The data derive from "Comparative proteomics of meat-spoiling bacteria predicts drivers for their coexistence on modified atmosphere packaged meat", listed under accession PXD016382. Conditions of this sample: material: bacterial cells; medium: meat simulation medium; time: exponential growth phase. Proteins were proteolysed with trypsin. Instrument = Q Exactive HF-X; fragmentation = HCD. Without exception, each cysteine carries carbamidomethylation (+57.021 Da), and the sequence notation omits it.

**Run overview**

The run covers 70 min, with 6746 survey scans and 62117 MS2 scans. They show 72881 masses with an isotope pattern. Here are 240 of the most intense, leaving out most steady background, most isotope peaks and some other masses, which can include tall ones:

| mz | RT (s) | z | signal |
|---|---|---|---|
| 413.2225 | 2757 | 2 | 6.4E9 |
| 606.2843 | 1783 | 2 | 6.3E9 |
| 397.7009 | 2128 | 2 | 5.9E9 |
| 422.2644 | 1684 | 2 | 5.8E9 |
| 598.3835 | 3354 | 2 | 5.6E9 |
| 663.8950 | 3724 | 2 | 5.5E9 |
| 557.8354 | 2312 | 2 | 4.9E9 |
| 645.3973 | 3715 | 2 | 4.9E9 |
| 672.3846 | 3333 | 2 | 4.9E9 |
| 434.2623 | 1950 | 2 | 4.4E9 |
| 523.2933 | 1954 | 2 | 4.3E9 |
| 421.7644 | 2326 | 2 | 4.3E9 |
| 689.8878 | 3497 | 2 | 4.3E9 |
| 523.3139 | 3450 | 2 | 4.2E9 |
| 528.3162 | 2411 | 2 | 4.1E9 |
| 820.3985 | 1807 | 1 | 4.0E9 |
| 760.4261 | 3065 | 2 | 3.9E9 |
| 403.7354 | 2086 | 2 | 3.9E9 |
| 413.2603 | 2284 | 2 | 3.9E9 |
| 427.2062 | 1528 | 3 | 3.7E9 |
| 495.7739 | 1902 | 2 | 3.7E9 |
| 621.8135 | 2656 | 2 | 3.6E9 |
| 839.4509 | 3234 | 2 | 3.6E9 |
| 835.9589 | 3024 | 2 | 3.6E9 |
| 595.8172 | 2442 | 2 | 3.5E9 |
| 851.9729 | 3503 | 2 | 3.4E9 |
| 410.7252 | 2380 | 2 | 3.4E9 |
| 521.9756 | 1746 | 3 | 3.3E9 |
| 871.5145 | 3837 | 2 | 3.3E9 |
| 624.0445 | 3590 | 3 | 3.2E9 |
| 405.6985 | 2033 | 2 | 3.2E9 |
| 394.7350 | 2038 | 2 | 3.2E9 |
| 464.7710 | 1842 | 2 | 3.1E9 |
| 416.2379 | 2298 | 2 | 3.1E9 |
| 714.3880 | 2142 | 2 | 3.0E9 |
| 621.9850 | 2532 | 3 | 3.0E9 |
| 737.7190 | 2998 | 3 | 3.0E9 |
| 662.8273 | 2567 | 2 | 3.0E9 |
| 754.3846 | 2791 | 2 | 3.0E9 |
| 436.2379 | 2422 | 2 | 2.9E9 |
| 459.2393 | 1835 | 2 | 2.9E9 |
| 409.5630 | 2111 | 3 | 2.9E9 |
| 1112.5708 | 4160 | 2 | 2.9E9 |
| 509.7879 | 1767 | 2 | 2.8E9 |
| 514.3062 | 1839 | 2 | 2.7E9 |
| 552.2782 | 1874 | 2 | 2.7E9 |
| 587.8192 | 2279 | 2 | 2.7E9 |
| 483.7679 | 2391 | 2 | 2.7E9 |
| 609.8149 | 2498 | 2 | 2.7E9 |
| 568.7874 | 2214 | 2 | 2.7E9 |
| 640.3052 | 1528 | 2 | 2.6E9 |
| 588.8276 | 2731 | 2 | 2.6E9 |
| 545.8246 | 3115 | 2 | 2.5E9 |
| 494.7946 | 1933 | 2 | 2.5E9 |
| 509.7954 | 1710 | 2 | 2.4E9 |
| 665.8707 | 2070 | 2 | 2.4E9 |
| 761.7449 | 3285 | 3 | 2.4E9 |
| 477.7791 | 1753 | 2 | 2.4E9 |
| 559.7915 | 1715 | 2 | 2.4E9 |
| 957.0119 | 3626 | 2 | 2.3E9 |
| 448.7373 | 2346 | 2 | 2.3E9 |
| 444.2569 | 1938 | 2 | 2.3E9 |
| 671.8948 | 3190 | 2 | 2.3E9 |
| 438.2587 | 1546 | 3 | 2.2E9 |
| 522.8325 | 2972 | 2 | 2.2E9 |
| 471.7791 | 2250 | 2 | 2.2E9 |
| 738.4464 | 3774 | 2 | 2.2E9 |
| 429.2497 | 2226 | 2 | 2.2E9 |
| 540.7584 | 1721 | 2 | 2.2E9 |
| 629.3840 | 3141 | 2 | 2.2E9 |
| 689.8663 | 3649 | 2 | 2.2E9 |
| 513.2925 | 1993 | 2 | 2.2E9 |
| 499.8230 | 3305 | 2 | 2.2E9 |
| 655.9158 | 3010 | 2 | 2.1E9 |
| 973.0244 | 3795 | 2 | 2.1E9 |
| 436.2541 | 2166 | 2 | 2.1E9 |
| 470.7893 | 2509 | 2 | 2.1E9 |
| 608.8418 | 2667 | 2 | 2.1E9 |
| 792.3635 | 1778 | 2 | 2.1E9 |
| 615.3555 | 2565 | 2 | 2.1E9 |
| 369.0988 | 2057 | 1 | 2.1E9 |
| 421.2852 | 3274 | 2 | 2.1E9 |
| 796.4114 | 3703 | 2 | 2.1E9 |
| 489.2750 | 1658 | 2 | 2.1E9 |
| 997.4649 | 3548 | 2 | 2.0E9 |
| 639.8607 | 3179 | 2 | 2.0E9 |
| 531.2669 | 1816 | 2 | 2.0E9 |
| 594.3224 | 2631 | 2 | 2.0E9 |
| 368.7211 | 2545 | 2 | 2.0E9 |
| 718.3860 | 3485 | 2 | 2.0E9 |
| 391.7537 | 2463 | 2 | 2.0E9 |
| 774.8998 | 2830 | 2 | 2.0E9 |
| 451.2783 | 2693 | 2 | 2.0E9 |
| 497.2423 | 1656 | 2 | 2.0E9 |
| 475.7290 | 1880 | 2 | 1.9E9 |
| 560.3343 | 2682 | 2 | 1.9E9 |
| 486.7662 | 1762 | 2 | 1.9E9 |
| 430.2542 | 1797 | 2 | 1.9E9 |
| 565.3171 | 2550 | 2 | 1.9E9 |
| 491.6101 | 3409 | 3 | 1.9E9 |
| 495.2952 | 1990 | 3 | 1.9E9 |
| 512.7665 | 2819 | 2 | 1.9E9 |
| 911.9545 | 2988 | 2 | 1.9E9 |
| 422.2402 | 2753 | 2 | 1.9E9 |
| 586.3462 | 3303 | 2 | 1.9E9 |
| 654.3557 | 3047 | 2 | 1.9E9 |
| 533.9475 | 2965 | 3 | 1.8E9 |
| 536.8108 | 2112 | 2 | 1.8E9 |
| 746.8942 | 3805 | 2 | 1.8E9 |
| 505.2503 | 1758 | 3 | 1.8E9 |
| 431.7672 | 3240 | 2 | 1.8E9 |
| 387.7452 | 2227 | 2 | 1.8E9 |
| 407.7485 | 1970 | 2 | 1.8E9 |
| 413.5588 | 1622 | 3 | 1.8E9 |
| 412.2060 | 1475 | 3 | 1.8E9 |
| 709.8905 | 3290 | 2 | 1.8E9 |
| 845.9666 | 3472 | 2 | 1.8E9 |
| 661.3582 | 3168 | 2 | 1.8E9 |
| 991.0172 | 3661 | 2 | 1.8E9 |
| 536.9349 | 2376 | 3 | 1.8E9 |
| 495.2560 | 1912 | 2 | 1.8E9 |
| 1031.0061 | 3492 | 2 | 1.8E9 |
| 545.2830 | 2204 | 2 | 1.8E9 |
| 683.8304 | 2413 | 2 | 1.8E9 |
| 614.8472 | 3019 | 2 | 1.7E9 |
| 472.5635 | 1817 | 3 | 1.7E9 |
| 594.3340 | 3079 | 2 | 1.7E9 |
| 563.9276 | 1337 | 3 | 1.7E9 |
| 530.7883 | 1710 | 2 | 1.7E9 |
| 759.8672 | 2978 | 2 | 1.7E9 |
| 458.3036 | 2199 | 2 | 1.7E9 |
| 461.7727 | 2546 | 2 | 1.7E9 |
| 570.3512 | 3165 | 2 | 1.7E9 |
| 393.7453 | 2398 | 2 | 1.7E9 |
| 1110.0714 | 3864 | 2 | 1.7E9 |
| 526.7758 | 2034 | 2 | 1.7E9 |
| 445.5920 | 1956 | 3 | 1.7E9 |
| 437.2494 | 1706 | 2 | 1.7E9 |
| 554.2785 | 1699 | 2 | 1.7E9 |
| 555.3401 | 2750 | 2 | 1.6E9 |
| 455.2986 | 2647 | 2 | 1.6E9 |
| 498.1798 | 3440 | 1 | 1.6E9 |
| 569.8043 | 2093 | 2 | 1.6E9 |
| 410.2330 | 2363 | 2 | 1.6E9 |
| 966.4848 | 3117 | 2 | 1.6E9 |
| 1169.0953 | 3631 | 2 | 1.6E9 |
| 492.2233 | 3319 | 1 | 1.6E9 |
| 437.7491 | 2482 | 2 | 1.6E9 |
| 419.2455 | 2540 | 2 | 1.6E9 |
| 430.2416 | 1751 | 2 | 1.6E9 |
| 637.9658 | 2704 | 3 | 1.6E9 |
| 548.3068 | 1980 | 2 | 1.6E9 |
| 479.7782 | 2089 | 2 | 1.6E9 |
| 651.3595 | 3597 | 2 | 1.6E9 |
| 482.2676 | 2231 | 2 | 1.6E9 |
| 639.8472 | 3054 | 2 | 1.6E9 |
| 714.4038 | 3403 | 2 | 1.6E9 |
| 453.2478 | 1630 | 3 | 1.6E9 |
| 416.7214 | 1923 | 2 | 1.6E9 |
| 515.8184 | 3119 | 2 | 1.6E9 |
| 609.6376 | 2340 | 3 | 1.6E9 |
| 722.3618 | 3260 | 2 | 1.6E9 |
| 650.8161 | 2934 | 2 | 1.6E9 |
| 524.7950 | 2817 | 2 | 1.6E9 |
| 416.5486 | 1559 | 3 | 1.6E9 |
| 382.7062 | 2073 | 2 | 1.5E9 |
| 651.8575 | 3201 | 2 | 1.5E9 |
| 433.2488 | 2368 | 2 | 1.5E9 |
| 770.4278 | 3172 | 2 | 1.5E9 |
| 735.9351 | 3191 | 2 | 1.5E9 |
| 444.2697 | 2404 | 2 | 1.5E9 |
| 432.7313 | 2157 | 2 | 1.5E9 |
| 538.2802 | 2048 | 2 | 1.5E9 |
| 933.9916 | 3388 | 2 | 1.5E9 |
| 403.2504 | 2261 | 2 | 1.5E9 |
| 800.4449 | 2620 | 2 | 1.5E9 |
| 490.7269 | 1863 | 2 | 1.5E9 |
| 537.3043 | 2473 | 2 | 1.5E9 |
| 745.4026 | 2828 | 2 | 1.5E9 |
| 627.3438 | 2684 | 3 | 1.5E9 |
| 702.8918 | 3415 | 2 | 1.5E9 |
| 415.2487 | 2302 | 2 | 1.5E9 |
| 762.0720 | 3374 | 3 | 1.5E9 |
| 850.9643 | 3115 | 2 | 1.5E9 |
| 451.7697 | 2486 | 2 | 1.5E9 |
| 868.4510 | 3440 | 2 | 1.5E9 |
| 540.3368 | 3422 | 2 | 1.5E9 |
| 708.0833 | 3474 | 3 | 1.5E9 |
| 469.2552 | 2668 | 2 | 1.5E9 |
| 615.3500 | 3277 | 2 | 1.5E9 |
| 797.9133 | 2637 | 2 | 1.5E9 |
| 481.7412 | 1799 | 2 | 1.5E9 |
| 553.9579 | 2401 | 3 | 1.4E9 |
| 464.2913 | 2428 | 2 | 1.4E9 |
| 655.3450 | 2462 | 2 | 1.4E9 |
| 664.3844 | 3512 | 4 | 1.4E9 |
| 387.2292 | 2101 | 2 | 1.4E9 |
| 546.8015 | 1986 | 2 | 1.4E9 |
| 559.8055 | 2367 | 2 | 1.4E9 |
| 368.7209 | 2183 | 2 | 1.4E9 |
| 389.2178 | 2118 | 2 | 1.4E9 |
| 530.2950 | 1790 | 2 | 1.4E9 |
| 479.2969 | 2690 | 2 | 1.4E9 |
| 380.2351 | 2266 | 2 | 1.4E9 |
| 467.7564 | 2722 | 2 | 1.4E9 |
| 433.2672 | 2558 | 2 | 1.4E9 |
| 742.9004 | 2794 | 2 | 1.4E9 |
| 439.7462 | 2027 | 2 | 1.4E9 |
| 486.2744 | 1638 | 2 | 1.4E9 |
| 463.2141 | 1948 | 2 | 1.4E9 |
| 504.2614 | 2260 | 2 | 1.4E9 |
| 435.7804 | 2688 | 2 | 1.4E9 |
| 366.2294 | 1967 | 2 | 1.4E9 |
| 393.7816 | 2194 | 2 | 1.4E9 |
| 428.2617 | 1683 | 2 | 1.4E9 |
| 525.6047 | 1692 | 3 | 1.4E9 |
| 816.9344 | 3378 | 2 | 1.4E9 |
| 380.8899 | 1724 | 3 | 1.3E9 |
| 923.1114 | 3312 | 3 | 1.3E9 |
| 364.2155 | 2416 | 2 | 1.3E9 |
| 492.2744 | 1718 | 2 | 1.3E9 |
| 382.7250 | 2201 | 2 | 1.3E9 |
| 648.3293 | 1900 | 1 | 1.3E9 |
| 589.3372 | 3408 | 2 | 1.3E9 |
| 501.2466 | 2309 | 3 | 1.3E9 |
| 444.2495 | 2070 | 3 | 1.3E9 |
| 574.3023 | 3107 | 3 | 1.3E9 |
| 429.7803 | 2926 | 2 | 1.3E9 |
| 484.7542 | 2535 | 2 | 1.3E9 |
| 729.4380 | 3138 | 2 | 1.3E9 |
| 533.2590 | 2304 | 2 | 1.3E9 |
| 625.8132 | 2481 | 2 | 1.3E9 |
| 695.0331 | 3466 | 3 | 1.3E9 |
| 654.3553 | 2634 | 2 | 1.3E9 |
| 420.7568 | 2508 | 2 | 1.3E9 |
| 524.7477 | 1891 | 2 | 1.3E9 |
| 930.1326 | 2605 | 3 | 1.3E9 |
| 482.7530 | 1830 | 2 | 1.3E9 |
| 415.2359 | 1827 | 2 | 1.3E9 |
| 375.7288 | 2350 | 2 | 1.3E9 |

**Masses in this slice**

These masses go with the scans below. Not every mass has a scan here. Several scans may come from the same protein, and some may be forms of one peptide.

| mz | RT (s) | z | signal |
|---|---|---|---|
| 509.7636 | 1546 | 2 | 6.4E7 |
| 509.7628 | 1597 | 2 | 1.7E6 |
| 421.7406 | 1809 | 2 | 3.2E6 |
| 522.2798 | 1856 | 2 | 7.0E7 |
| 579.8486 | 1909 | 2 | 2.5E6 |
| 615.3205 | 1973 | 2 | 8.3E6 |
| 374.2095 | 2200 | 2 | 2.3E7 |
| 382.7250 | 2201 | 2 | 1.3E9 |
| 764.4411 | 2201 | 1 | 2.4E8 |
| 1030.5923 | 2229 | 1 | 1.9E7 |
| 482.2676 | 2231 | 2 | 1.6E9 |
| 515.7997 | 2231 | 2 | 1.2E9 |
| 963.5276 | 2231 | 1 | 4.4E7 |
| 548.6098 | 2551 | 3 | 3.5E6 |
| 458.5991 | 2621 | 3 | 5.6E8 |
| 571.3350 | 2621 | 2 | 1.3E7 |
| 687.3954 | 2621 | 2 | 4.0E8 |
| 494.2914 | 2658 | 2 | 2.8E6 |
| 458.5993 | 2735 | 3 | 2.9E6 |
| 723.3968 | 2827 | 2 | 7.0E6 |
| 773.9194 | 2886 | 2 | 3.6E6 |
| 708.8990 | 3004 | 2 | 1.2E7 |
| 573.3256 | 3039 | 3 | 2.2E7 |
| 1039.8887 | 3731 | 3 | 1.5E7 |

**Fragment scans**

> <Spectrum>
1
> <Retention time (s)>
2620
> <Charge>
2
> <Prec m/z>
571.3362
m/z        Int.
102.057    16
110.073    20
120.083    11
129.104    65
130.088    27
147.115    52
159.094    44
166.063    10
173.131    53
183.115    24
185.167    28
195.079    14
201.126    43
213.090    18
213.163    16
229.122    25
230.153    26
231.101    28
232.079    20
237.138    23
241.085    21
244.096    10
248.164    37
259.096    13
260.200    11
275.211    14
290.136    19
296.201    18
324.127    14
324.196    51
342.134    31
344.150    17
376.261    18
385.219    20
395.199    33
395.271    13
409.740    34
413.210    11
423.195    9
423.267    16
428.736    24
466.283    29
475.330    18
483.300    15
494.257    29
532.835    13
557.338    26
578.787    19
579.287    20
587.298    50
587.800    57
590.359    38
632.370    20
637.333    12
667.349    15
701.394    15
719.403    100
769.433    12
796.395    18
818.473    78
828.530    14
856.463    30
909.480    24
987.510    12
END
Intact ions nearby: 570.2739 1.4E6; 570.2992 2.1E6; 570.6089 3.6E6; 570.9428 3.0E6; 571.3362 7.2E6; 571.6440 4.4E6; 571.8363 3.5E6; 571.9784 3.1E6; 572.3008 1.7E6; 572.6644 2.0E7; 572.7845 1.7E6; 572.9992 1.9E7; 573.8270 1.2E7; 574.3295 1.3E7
Best match: [Gln->pyro-Glu]-QVIVEDVTKK
Posterior probability: 99%
Close rivals: none
From: Large ribosomal subunit protein uL10 (rplJ, A0A2R7ZTL2)
Marked peaks:
719.403 y6
818.473 y7
129.104 y1-H2O
147.115 y1
324.196 b3
590.359 y5
409.740 y7 2+
466.283 y8 2+
130.088 y1-NH3
183.115 a2
475.330 y4
376.261 y3
296.201 a3
344.150 internal-VED
423.267 b4
102.057 immonium E
701.394 y6-H2O
275.211 y2
395.271 a4

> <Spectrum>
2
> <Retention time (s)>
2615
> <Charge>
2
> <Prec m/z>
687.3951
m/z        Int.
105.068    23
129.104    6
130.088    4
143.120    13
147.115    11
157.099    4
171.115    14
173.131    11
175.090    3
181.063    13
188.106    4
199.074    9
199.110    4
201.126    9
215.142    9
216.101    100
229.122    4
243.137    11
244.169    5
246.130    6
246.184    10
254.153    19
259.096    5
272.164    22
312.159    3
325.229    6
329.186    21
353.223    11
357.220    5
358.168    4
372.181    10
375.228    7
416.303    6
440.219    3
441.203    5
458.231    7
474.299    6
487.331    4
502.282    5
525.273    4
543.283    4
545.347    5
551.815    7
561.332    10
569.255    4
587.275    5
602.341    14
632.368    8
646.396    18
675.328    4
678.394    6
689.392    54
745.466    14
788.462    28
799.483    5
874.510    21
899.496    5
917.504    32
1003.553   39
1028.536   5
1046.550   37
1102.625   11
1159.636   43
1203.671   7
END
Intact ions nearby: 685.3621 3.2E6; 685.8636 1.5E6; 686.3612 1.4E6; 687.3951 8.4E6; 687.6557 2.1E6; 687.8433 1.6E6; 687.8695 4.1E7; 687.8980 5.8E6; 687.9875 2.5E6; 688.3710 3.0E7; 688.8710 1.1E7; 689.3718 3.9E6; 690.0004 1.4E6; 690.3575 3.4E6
Best match: GLTVEEVTELRK
Posterior probability: 99%
Close rivals: none
From: Large ribosomal subunit protein uL10 (rplJ, A0A2R7ZTL2)
Marked peaks:
1003.553 y8
272.164 b3
874.510 y7
254.153 b3-H2O
646.396 y5
171.115 b2
602.341 y10 2+
745.466 y6
143.120 a2
353.223 b4-H2O
147.115 y1
1102.625 y9
551.815 y9 2+
1203.671 y10
416.303 y3
678.394 precursor-H2O 2+
129.104 y1-H2O
545.347 y4
502.282 y8 2+
244.169 a3
358.168 internal-VEE
130.088 y1-NH3

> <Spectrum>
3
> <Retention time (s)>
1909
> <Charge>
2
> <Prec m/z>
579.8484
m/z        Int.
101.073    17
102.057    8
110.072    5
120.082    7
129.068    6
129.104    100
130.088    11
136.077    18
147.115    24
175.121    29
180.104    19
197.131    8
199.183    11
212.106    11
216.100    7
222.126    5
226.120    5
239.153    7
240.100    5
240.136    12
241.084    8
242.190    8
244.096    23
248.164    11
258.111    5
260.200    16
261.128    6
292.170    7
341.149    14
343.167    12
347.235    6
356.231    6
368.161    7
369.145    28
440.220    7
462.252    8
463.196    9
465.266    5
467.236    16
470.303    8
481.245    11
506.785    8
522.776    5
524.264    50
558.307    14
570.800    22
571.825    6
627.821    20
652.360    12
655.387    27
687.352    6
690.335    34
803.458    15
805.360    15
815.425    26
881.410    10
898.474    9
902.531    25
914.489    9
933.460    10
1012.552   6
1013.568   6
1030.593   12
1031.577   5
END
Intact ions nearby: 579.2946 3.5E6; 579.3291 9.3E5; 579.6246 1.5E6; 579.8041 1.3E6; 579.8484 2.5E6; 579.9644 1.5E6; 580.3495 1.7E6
Best match: KQVIVEDVTK
Posterior probability: 99%
Close rivals: none
From: Large ribosomal subunit protein uL10 (rplJ, A0A2R7ZTL2)
Marked peaks:
129.104 y1-H2O
902.531 y8
147.115 y1
101.073 immonium Q
803.458 y7
240.136 b2-NH3
1030.593 y9
130.088 y1-NH3
248.164 y2
506.785 b9 2+
462.252 y4
102.057 immonium E
239.153 b2-H2O
1012.552 b9
1013.568 y9-NH3
347.235 y3
356.231 b3

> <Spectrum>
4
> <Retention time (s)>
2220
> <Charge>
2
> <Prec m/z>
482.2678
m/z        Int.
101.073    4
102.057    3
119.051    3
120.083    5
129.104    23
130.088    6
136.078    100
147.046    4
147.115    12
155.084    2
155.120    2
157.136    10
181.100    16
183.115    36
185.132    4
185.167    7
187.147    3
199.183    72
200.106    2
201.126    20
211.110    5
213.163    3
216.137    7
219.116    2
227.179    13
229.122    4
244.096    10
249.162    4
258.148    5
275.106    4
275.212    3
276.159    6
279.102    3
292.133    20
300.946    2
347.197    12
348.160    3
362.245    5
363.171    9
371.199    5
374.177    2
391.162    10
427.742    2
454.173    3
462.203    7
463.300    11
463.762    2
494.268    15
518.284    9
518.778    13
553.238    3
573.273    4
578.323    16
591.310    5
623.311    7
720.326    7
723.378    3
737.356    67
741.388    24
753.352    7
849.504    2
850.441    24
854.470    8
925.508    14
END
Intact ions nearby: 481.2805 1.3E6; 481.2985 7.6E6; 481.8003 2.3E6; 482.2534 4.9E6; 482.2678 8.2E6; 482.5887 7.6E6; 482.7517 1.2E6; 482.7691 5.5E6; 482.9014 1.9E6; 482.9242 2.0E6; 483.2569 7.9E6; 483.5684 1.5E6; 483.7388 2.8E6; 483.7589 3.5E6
Best match: IINEFAEK
Posterior probability: 99%
Close rivals: none
From: Large ribosomal subunit protein uL10 (rplJ, A0A2R7ZTL2)
Marked peaks:
199.183 a2
737.356 y6
850.441 y7
129.104 y1-H2O
494.268 y4
227.179 b2
147.115 y1
347.197 y3
720.326 y6-NH3
623.311 y5
462.203 internal-NEFA
130.088 y1-NH3
276.159 y2
258.148 y2-H2O
120.083 immonium F
102.057 immonium E
348.160 internal-EFA
Probable co-eluting peptide: EVYQALYDTSKK, 3+, precursor 482.26. Ions: b2 229.122, y2 275.212, y3 362.245, y5 578.323, y6 741.388, y7 854.470, y8 925.508

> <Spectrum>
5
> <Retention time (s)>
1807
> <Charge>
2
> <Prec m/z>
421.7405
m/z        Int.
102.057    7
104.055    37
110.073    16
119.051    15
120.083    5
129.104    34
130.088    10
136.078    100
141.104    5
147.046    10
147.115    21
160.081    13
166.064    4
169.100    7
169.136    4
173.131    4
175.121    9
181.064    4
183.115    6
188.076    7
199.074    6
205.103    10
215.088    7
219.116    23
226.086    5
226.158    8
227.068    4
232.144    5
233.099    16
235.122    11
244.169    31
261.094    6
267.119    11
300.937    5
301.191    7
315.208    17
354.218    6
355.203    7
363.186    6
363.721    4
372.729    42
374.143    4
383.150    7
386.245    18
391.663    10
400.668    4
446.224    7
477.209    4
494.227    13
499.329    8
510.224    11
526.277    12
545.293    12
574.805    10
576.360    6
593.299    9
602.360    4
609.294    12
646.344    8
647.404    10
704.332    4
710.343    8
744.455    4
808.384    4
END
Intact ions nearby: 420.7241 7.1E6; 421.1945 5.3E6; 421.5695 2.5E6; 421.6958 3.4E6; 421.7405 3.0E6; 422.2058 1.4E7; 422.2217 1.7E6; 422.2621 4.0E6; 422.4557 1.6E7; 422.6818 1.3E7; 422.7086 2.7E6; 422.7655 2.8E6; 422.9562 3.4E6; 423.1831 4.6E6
Best match: EDVIAPAK
Posterior probability: 70%
Close rivals: other (30%)
From: Large ribosomal subunit protein uL10 (rplJ, A0A2R7ZTL2), if the peptide is right
Marked peaks:
147.115 y1
386.245 y4
315.208 y3
130.088 y1-NH3
499.329 y5
102.057 a1
227.068 b2-H2O

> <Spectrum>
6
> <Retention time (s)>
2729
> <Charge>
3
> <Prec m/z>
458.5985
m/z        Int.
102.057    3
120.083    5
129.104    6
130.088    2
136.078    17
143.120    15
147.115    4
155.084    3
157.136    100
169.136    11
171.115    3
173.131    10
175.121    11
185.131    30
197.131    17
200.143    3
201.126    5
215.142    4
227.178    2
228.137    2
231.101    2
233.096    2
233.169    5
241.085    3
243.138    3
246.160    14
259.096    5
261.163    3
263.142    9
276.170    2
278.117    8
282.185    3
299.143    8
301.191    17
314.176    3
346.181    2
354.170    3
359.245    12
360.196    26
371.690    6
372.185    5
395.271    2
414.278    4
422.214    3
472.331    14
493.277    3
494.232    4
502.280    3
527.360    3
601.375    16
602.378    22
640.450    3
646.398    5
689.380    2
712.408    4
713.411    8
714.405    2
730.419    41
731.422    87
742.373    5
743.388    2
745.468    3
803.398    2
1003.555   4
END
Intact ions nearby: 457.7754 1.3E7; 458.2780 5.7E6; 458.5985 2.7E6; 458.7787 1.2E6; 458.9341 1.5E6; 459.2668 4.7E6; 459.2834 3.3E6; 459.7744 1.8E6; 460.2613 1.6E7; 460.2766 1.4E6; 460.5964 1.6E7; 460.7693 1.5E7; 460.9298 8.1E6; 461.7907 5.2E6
The same neutral mass as scan 2, at another charge, but 2 min later. The peaks in common include scan 2's b2, y1, y5, y6, y8 and y8 2+.
Best match: GLTVEEVTELRK
Posterior probability: 90%
Close rivals: none
From: Large ribosomal subunit protein uL10 (rplJ, A0A2R7ZTL2)
Marked peaks:
143.120 a2
129.104 y1-H2O
646.398 y5
1003.555 y8
147.115 y1
502.280 y8 2+
171.115 b2
200.143 y3-NH3 2+
102.057 immonium E
745.468 y6
493.277 y8-H2O 2+
130.088 y1-NH3
Probable co-eluting peptide: YNIIIPGK, 2+, precursor 459.28. Ions: b2 278.117, y3 301.191, y4 414.278, y5 527.360, y6 640.450

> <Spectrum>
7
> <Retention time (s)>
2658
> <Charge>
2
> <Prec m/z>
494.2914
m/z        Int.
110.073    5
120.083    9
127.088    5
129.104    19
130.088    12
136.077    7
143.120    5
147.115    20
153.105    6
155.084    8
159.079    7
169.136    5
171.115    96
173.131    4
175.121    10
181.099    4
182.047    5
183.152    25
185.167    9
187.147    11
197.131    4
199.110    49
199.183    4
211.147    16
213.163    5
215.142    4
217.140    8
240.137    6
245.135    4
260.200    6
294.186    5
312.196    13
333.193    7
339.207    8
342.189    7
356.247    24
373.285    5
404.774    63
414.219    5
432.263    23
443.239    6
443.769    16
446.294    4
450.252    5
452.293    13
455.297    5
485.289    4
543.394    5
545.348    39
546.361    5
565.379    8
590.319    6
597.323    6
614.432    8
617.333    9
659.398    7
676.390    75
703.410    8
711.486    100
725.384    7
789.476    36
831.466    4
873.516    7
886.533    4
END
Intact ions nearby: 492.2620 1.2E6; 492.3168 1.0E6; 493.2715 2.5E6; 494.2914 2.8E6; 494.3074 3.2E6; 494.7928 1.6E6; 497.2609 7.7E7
Best match: TPIMIVSAR
Posterior probability: 99%
Close rivals: none
From: DNA-binding response regulator (CKN69_03195, A0A2R7ZQL4)
Marked peaks:
171.115 a2
676.390 y6
199.110 b2
545.348 y5
789.476 y7
183.152 internal-PI-CO
432.263 y4
211.147 internal-PI
443.769 y8 2+
312.196 b3
175.121 y1
185.167 internal-IV-CO
217.140 internal-IM-CO
333.193 y3
342.189 internal-PIM
159.079 internal-SA
443.239 b4
213.163 internal-IV
294.186 b3-H2O
245.135 internal-IM
886.533 y8
181.099 b2-H2O
485.289 precursor-H2O 2+

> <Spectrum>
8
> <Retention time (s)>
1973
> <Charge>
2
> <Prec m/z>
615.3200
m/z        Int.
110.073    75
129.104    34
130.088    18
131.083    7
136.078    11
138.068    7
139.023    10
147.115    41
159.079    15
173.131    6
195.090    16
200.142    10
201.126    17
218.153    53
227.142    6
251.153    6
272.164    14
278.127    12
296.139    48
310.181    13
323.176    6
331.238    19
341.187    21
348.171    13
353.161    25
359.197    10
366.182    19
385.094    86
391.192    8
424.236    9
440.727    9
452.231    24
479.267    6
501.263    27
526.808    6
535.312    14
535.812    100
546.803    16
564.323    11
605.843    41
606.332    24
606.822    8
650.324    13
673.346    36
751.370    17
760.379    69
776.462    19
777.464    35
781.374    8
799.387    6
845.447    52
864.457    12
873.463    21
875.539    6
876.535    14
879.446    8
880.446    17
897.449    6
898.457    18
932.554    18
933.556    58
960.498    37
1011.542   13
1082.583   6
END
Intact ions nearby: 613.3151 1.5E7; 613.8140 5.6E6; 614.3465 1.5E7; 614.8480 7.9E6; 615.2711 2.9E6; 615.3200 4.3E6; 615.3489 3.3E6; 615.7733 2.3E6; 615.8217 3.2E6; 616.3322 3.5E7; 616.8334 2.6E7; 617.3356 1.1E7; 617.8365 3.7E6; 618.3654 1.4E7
Best match: EVHLTPNEYK
Posterior probability: 99%
Close rivals: none
From: DNA-binding response regulator (CKN69_03195, A0A2R7ZQL4)
Marked peaks:
110.073 immonium H
147.115 y1
129.104 y1-H2O
501.263 y8 2+
366.182 b3
130.088 y1-NH3
201.126 a2
751.370 y6
650.324 y5
310.181 y2
348.171 b3-H2O
864.457 y7
136.078 immonium Y
1082.583 y9-H2O
479.267 b4

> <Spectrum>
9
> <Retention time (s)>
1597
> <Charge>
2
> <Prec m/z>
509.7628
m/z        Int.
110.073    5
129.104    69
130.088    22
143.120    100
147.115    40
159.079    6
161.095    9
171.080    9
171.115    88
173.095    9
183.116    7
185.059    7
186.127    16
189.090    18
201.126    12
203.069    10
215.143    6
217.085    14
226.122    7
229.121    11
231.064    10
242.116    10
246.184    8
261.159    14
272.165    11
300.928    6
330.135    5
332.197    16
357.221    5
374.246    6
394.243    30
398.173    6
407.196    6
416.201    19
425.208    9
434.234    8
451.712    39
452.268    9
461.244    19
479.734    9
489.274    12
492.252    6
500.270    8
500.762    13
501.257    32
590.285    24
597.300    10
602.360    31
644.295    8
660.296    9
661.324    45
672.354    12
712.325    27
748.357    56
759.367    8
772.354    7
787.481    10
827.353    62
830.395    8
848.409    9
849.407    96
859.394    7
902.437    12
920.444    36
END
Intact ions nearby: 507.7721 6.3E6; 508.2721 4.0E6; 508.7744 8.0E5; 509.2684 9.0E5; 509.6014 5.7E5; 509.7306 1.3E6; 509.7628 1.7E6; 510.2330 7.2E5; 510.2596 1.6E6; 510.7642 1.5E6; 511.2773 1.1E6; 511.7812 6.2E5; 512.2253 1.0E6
Best match: AVADSKEEVA
Posterior probability: 60%
Close rivals: other (40%)
From: Large ribosomal subunit protein uL10 (rplJ, A0A2R7ZTL2), if the peptide is right
Marked peaks:
143.120 a2
171.115 b2
848.409 y8
830.395 b8
759.367 y7-H2O

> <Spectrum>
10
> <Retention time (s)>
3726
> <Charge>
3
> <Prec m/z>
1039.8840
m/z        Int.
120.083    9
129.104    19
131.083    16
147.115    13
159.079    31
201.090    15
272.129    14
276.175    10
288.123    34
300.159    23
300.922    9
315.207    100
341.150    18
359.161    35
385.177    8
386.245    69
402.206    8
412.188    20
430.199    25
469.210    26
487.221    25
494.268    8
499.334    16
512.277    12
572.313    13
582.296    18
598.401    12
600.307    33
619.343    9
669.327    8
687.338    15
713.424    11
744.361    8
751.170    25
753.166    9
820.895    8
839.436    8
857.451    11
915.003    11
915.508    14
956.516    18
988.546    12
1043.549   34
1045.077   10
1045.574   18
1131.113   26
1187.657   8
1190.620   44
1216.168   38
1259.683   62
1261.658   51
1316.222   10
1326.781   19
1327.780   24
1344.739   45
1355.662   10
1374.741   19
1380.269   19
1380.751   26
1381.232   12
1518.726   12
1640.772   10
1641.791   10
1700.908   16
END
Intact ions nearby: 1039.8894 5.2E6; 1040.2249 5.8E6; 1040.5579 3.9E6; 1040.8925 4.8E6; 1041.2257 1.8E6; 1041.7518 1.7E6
Best match: SAEAAGLSGLGDIFKGPTAIAFSNEDVIAPAK
Posterior probability: 90%
Close rivals: none
From: Large ribosomal subunit protein uL10 (rplJ, A0A2R7ZTL2)
Marked peaks:
315.207 y3
386.245 y4
1259.683 y25 2+
1261.658 y12
1344.739 y27 2+
1190.620 y11
1216.168 y24 2+
359.161 b4
288.123 b3
1043.549 y10
600.307 b7
159.079 b2
1131.113 y22 2+
469.210 b6-H2O
430.199 b5
487.221 b6
412.188 b5-H2O
129.104 y1-H2O
1374.741 y13
956.516 y9
341.150 b4-H2O
1045.574 y20 2+ isotope
582.296 b7-H2O
131.083 a2
1700.908 y17
499.334 y5
201.090 internal-AE
687.338 b8
272.129 internal-AEA
915.508 y18 2+ isotope
147.115 y1
572.313 a7
988.546 y19 2+
598.401 y6
713.424 y7
857.451 b10
915.003 y18 2+
1316.222 y26 2+
276.175 internal-FK
1045.077 y20 2+
120.083 immonium F
402.206 a5
744.361 b9
1187.657 y23 2+
839.436 b10-H2O
669.327 b8-H2O

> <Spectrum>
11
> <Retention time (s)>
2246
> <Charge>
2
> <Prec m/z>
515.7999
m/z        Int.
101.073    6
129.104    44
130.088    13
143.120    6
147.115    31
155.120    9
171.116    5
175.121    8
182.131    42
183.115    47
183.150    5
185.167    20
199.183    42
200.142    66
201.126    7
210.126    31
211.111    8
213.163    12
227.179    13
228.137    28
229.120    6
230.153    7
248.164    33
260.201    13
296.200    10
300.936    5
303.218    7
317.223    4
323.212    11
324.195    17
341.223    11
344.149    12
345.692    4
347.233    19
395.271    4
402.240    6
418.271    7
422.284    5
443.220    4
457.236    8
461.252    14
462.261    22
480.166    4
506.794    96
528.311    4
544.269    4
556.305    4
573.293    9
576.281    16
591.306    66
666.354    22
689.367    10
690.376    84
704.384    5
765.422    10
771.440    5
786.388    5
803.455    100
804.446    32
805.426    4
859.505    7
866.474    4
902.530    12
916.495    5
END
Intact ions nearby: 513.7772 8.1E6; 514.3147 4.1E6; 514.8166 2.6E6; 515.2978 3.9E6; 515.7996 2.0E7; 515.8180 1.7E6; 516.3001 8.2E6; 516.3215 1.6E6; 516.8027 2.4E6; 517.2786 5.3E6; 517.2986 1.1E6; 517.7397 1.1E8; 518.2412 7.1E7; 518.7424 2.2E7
Relative to scan 3, this peptide measures about 128.10 Da lighter. Recurring here: that scan's y1, y2, y3, y4, y7 and y8. Moved by the same mass: scan 3's b3 to 228.137 (b2 here).
Best match: QVIVEDVTK
Posterior probability: 99%
Close rivals: none
From: Large ribosomal subunit protein uL10 (rplJ, A0A2R7ZTL2)
Marked peaks:
803.455 y7
506.794 precursor-H2O 2+
690.376 y6
591.306 y5
200.142 a2
183.115 internal-VT-H2O
129.104 y1-H2O
248.164 y2
147.115 y1
210.126 b2-H2O
228.137 b2
666.354 b6-H2O
462.261 y4
185.167 internal-VI-CO
347.233 y3
324.195 b3-NH3
130.088 y1-NH3
902.530 y8
213.163 internal-VI
344.149 internal-VED
341.223 b3
323.212 b3-H2O
765.422 b7-H2O
573.293 y5-H2O
211.111 b2-NH3
457.236 internal-IVED
201.126 internal-VT
230.153 y2-H2O
229.120 internal-VE
101.073 a1
422.284 b4-H2O
443.220 internal-VEDV
345.692 y6 2+
866.474 b8-H2O

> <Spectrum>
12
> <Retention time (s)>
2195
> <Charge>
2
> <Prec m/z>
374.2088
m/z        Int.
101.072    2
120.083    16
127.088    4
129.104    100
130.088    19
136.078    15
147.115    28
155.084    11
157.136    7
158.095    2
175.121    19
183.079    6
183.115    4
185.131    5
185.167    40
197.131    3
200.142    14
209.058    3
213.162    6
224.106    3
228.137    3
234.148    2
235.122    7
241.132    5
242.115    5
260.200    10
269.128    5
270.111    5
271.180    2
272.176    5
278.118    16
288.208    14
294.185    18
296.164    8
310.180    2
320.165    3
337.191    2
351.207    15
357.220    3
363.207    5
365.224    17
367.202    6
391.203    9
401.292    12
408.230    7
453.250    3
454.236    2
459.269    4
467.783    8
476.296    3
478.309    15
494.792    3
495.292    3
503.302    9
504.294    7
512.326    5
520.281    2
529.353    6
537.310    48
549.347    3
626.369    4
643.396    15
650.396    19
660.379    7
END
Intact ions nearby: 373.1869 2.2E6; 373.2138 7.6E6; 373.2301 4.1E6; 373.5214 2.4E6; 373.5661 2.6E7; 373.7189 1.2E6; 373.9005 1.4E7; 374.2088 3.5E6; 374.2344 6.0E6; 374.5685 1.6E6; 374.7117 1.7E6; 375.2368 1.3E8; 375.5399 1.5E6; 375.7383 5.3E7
Best match: N[Ammonia-loss]TALAFK
Posterior probability: 90%
Close rivals: none
From: Large ribosomal subunit protein uL10 (rplJ, A0A2R7ZTL2)
Marked peaks:
129.104 y1-H2O
147.115 y1
650.396 y6
130.088 y1-NH3
294.185 y2
365.224 y3
120.083 immonium F
478.309 y4
270.111 b3
242.115 a3
357.220 internal-TALA
549.347 y5
454.236 b5

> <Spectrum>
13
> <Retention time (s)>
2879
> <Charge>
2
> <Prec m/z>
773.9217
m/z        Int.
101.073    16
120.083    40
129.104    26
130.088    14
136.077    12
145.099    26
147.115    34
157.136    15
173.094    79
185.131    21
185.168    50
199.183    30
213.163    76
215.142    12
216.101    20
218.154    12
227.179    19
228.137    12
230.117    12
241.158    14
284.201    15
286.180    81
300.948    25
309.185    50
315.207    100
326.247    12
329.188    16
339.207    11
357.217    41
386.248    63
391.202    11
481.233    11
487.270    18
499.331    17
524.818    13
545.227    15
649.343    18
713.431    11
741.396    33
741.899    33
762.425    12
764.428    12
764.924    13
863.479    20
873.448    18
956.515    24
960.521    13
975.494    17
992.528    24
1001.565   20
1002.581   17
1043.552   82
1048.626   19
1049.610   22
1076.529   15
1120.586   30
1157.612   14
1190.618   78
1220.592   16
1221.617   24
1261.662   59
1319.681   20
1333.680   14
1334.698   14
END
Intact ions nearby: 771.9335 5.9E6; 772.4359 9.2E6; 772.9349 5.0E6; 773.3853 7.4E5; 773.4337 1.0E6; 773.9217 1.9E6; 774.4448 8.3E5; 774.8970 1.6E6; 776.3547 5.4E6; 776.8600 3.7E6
Compared with scan 10, the neutral mass is about 1570.80 Da lighter. Shared peaks include scan 10's y3, y4, y5, y7, y9, y10, y11 and y12.
Best match: TAIAFSNEDVIAPAK
Posterior probability: 99%
Close rivals: none
From: Large ribosomal subunit protein uL10 (rplJ, A0A2R7ZTL2)
Marked peaks:
315.207 y3
1043.552 y10
286.180 b3
173.094 b2
1190.618 y11
213.163 internal-VI
386.248 y4
1261.662 y12
185.168 internal-VI-CO
357.217 b4
120.083 immonium F
147.115 y1
129.104 y1-H2O
145.099 a2
956.515 y9
185.131 internal-AI
499.331 y5
284.201 internal-VIA
157.136 internal-AI-CO
130.088 y1-NH3
764.924 precursor-H2O 2+
218.154 y2
713.431 y7
339.207 b4-H2O

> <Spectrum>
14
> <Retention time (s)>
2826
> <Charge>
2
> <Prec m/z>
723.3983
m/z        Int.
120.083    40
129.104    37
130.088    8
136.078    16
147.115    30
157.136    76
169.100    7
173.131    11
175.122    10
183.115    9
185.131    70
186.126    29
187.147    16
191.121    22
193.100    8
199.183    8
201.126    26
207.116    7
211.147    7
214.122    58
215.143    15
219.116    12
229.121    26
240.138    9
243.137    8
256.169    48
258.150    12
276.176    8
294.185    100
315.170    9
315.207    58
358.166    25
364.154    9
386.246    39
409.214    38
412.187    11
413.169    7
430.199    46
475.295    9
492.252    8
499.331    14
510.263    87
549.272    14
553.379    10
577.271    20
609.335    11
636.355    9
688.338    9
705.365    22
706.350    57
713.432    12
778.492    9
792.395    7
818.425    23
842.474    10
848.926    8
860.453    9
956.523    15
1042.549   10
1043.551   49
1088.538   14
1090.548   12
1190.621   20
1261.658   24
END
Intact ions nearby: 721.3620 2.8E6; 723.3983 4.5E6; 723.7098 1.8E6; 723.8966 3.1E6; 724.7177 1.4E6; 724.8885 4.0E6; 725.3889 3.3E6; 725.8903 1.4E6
Compared with scan 13, this peptide measures about 101.05 Da lighter. The peaks in common include that scan's y3, y4, y5, y7, y9, y10, y11 and y12. Moved by the same mass: scan 13's b3 to 185.131 (b2 here), b4 to 256.169 (b3 here).
Best match: AIAFSNEDVIAPAK
Posterior probability: 99%
Close rivals: none
From: Large ribosomal subunit protein uL10 (rplJ, A0A2R7ZTL2)
Marked peaks:
157.136 a2
185.131 b2
315.207 y3
1043.551 y10
256.169 b3
120.083 immonium F
386.246 y4
129.104 y1-H2O
147.115 y1
201.126 y2-NH3
1261.658 y12
1190.621 y11
956.523 y9
499.331 y5
713.432 y7
842.474 y8
240.138 internal-APA
130.088 y1-NH3

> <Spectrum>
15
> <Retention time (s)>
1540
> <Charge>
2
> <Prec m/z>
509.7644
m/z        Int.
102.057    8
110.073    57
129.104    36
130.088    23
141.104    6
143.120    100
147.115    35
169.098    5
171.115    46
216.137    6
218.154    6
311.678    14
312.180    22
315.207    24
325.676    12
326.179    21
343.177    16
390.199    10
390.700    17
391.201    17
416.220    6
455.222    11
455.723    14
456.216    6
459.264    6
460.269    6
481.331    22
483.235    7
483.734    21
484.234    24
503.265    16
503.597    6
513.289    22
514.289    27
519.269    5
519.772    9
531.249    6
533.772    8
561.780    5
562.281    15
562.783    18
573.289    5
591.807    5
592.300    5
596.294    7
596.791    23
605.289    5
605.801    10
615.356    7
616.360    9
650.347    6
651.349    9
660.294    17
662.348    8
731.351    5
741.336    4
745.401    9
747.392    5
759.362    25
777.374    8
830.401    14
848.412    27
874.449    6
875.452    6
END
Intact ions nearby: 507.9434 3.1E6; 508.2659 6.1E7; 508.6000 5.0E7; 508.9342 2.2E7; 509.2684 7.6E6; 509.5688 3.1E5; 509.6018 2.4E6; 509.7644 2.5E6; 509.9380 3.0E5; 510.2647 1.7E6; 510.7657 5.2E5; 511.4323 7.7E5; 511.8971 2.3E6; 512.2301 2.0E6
Best match: AVADSKEEVA
Posterior probability: 90%
Close rivals: none
From: Large ribosomal subunit protein uL10 (rplJ, A0A2R7ZTL2)
Marked peaks:
143.120 a2
171.115 b2
848.412 y8
759.362 y7-H2O
830.401 b8
662.348 y6
102.057 immonium E
777.374 y7

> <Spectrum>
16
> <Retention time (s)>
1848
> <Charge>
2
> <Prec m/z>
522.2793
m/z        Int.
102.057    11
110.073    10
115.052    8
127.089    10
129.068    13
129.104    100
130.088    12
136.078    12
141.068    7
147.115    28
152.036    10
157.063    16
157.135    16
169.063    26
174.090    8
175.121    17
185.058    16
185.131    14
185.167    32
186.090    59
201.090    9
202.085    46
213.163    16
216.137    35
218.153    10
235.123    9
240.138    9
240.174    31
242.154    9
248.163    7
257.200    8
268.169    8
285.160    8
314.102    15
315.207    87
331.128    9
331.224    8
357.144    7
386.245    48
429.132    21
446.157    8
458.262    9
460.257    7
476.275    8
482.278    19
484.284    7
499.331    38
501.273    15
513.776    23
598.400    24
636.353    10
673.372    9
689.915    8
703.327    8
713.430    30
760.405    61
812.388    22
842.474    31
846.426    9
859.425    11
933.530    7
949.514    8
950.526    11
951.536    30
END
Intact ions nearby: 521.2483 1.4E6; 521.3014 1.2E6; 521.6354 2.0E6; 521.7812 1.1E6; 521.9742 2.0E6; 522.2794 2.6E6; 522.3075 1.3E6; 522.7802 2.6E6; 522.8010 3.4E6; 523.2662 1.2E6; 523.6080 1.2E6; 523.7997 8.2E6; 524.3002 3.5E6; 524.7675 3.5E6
Compared with scan 14, the neutral mass is about 402.24 Da lighter. Shared peaks include that scan's y1, y3, y4, y5, y7 and y8.
Best match: SNEDVIAPAK
Posterior probability: 99%
Close rivals: none
From: Large ribosomal subunit protein uL10 (rplJ, A0A2R7ZTL2)
Marked peaks:
129.104 y1-H2O
315.207 y3
386.245 y4
202.085 b2
499.331 y5
842.474 y8
713.430 y7
147.115 y1
598.400 y6
429.132 b4-NH3
185.058 b2-NH3
314.102 b3-NH3
130.088 y1-NH3
102.057 immonium E
218.153 y2
331.128 b3
240.138 internal-APA
446.157 b4
174.090 a2

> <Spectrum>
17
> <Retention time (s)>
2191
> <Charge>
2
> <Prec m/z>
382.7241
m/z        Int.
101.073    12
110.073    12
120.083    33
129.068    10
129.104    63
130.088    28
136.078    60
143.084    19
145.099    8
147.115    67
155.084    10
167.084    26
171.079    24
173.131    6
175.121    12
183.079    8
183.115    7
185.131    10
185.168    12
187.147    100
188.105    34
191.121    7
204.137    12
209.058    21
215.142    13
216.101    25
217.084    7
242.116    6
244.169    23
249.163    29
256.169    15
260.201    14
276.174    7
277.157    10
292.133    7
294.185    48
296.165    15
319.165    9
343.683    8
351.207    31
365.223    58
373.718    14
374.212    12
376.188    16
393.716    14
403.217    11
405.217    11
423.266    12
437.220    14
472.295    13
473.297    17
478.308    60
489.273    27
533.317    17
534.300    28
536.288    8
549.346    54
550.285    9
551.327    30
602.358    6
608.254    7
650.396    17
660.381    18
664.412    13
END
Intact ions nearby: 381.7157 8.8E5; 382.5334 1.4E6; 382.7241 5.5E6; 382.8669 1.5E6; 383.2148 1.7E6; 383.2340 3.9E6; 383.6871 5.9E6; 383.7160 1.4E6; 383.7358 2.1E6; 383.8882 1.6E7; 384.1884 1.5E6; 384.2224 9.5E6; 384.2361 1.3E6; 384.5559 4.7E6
Against scan 12, the neutral mass is about 17.03 Da heavier. Shared peaks include scan 12's y1, y2, y3, y4, y5 and y6.
Best match: NTALAFK
Posterior probability: 99%
Close rivals: none
From: Large ribosomal subunit protein uL10 (rplJ, A0A2R7ZTL2)
Marked peaks:
147.115 y1
129.104 y1-H2O
478.308 y4
365.223 y3
549.346 y5
294.185 y2
188.105 a2
120.083 immonium F
130.088 y1-NH3
216.101 b2
650.396 y6
256.169 internal-ALA
373.718 precursor-H2O 2+
374.212 precursor-NH3 2+
277.157 y2-NH3
276.174 y2-H2O

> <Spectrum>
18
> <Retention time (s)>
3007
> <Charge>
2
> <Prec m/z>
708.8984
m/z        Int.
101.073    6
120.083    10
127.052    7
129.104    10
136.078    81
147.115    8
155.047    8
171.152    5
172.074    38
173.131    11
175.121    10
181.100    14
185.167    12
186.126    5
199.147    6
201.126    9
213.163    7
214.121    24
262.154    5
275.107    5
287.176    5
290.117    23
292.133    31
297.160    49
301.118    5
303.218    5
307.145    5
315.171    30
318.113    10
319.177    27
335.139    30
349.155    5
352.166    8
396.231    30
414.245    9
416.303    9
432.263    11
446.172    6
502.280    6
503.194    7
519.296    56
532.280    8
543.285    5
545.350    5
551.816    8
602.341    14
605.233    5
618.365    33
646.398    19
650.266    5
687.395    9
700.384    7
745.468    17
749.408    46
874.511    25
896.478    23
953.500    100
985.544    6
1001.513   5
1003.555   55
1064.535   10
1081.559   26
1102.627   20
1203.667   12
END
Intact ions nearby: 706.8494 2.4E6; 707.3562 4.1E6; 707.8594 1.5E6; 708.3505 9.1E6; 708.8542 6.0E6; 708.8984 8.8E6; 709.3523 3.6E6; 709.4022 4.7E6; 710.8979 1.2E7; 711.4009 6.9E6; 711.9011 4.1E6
Relative to scan 2, the neutral mass is about 43.01 Da heavier. Recurring here: that scan's y6, y7, y8, y8 2+, y9, y9 2+, y10 and y10 2+. Moved by the same mass: scan 2's b2 to 214.121, b3 to 315.171.
Best match: [Carbamyl]-GLTVEEVTELRK
Posterior probability: 80%
Close rivals: other (20%)
From: Large ribosomal subunit protein uL10 (rplJ, A0A2R7ZTL2), if the peptide is right
Marked peaks:
1003.555 y8
297.160 b3-H2O
396.231 b4-H2O
315.171 b3
874.511 y7
214.121 b2
1102.627 y9
646.398 y5
745.468 y6
602.341 y10 2+
1203.667 y10
129.104 y1-H2O
414.245 b4
416.303 y3
147.115 y1
551.816 y9 2+
700.384 precursor-NH3 2+
502.280 y8 2+
985.544 y8-H2O
543.285 b5
545.350 y4
303.218 y2
287.176 a3
186.126 a2

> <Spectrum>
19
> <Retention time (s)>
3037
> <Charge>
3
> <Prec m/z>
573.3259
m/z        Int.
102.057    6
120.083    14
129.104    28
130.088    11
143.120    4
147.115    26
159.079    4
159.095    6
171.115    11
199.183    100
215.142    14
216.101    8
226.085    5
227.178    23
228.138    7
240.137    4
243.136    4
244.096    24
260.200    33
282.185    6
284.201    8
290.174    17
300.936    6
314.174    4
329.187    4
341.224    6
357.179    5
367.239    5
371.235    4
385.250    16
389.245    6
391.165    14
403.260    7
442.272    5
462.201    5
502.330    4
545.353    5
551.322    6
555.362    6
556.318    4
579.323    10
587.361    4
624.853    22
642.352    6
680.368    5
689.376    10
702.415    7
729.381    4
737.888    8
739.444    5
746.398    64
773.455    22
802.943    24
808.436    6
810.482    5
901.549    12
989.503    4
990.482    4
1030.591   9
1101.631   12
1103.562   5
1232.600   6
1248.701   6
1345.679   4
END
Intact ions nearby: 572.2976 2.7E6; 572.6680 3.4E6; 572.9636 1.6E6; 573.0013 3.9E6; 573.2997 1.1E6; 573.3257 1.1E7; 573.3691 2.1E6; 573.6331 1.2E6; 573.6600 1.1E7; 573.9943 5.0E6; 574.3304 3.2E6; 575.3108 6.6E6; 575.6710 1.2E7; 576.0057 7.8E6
Compared with scan 4, the neutral mass is about 754.43 Da heavier. The peaks in common include that scan's b2 and y1. Moved by the same mass: scan 4's y2 to 1030.591 (y9 here), y3 to 1101.631 (y10 here), y4 to 1248.701 (y11 here).
Best match: IINEFAEKAEALEIK
Posterior probability: 99%
Close rivals: none
From: Large ribosomal subunit protein uL10 (rplJ, A0A2R7ZTL2)
Marked peaks:
199.183 a2
746.398 y13 2+
260.200 y2
129.104 y1-H2O
147.115 y1
802.943 y14 2+
244.096 internal-NE
227.178 b2
624.853 y11 2+
773.455 y7
391.165 internal-NEF
120.083 immonium F
215.142 internal-LE-CO
901.549 y8
1101.631 y10
130.088 y1-NH3
689.376 y12 2+
1030.591 y9
216.101 internal-NE-CO
737.888 y13-NH3 2+
702.415 y6
228.138 internal-IN
551.322 y10 2+
341.224 b3
555.362 y5-H2O
102.057 immonium E
1248.701 y11
389.245 y3
357.179 internal-INE
462.201 internal-NEFA
226.085 internal-NE-H2O
442.272 y8-H2O 2+
680.368 y12-H2O 2+
329.187 internal-AEK
371.235 y3-H2O
243.136 internal-LE
502.330 y4
314.174 internal-EAL

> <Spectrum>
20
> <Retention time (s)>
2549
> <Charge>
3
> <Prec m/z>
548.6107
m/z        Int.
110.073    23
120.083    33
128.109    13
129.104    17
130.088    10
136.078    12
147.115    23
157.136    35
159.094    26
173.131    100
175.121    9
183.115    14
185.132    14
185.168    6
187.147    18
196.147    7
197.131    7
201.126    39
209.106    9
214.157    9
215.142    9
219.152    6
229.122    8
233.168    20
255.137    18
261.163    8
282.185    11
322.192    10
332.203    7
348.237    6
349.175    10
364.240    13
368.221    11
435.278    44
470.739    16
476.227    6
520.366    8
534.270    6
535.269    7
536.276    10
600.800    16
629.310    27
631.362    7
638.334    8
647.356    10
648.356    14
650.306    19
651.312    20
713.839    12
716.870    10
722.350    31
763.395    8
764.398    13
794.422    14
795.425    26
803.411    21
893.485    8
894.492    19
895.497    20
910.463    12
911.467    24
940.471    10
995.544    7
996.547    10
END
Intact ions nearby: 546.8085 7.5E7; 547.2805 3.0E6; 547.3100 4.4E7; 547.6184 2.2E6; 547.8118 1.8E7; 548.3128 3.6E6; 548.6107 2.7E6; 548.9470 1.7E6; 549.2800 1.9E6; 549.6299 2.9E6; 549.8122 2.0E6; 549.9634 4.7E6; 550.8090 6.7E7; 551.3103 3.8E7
Best match: SIWGPYHGDNQTLR
Posterior probability: 99%
Close rivals: none
From: DNA-binding response regulator (CKN69_03195, A0A2R7ZQL4)
Marked peaks:
173.131 a2
201.126 b2
722.350 y12 2+
629.310 y11 2+
159.094 immonium W
110.073 immonium H
803.411 y7
470.739 y8 2+
600.800 y10 2+
183.115 b2-H2O
713.839 y12-NH3 2+
136.078 immonium Y
940.471 y8
175.121 y1
631.362 y5
Probable co-eluting peptide: AIFISEDATK, 2+, precursor 547.80. Ions: y1 147.115, b2 185.132, b3 332.203, y6 650.306, y7 763.395, y8 910.463

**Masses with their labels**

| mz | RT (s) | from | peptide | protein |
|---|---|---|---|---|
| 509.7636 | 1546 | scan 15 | AVADSKEEVA | rplJ |
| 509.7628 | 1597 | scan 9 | AVADSKEEVA (uncertain) | rplJ, if the peptide is right |
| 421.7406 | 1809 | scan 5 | EDVIAPAK (uncertain) | rplJ, if the peptide is right |
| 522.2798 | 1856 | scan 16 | SNEDVIAPAK | rplJ |
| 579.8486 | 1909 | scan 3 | KQVIVEDVTK | rplJ |
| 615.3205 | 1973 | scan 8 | EVHLTPNEYK | DNA-binding response regulator (A0A2R7ZQL4) |
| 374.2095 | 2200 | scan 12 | N[Ammonia-loss]TALAFK | rplJ |
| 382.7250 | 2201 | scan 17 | NTALAFK | rplJ |
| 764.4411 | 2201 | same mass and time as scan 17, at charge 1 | NTALAFK | rplJ |
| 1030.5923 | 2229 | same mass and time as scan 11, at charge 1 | QVIVEDVTK | rplJ |
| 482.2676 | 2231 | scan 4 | IINEFAEK | rplJ |
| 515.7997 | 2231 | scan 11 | QVIVEDVTK | rplJ |
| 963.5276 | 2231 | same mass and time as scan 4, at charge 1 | IINEFAEK | rplJ |
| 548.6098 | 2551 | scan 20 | SIWGPYHGDNQTLR | DNA-binding response regulator (A0A2R7ZQL4) |
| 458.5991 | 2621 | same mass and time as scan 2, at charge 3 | GLTVEEVTELRK | rplJ |
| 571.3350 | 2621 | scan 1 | [Gln->pyro-Glu]-QVIVEDVTKK | rplJ |
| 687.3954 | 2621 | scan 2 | GLTVEEVTELRK | rplJ |
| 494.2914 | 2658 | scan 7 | TPIMIVSAR | DNA-binding response regulator (A0A2R7ZQL4) |
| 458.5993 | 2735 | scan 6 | GLTVEEVTELRK | rplJ |
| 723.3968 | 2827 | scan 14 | AIAFSNEDVIAPAK | rplJ |
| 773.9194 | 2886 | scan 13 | TAIAFSNEDVIAPAK | rplJ |
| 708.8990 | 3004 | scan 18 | [Carbamyl]-GLTVEEVTELRK (uncertain) | rplJ, if the peptide is right |
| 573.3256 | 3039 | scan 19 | IINEFAEKAEALEIK | rplJ |
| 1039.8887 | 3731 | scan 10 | SAEAAGLSGLGDIFKGPTAIAFSNEDVIAPAK | rplJ |

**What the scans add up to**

- Scans 1, 2, 3, 4, 6, 10, 11, 12, 13, 14, 15, 16, 17 and 19: 12 peptides of Large ribosomal subunit protein uL10 (rplJ, A0A2R7ZTL2). These scans cover residues 9-19, 33-44, 64-110 and 150-166 of its 166 residues. Scans 5, 9 and 18 may belong here too.
- Scans 7, 8 and 20: 3 peptides of DNA-binding response regulator (CKN69_03195, A0A2R7ZQL4). These scans cover residues 75-83, 151-160 and 181-194 of its 228 residues.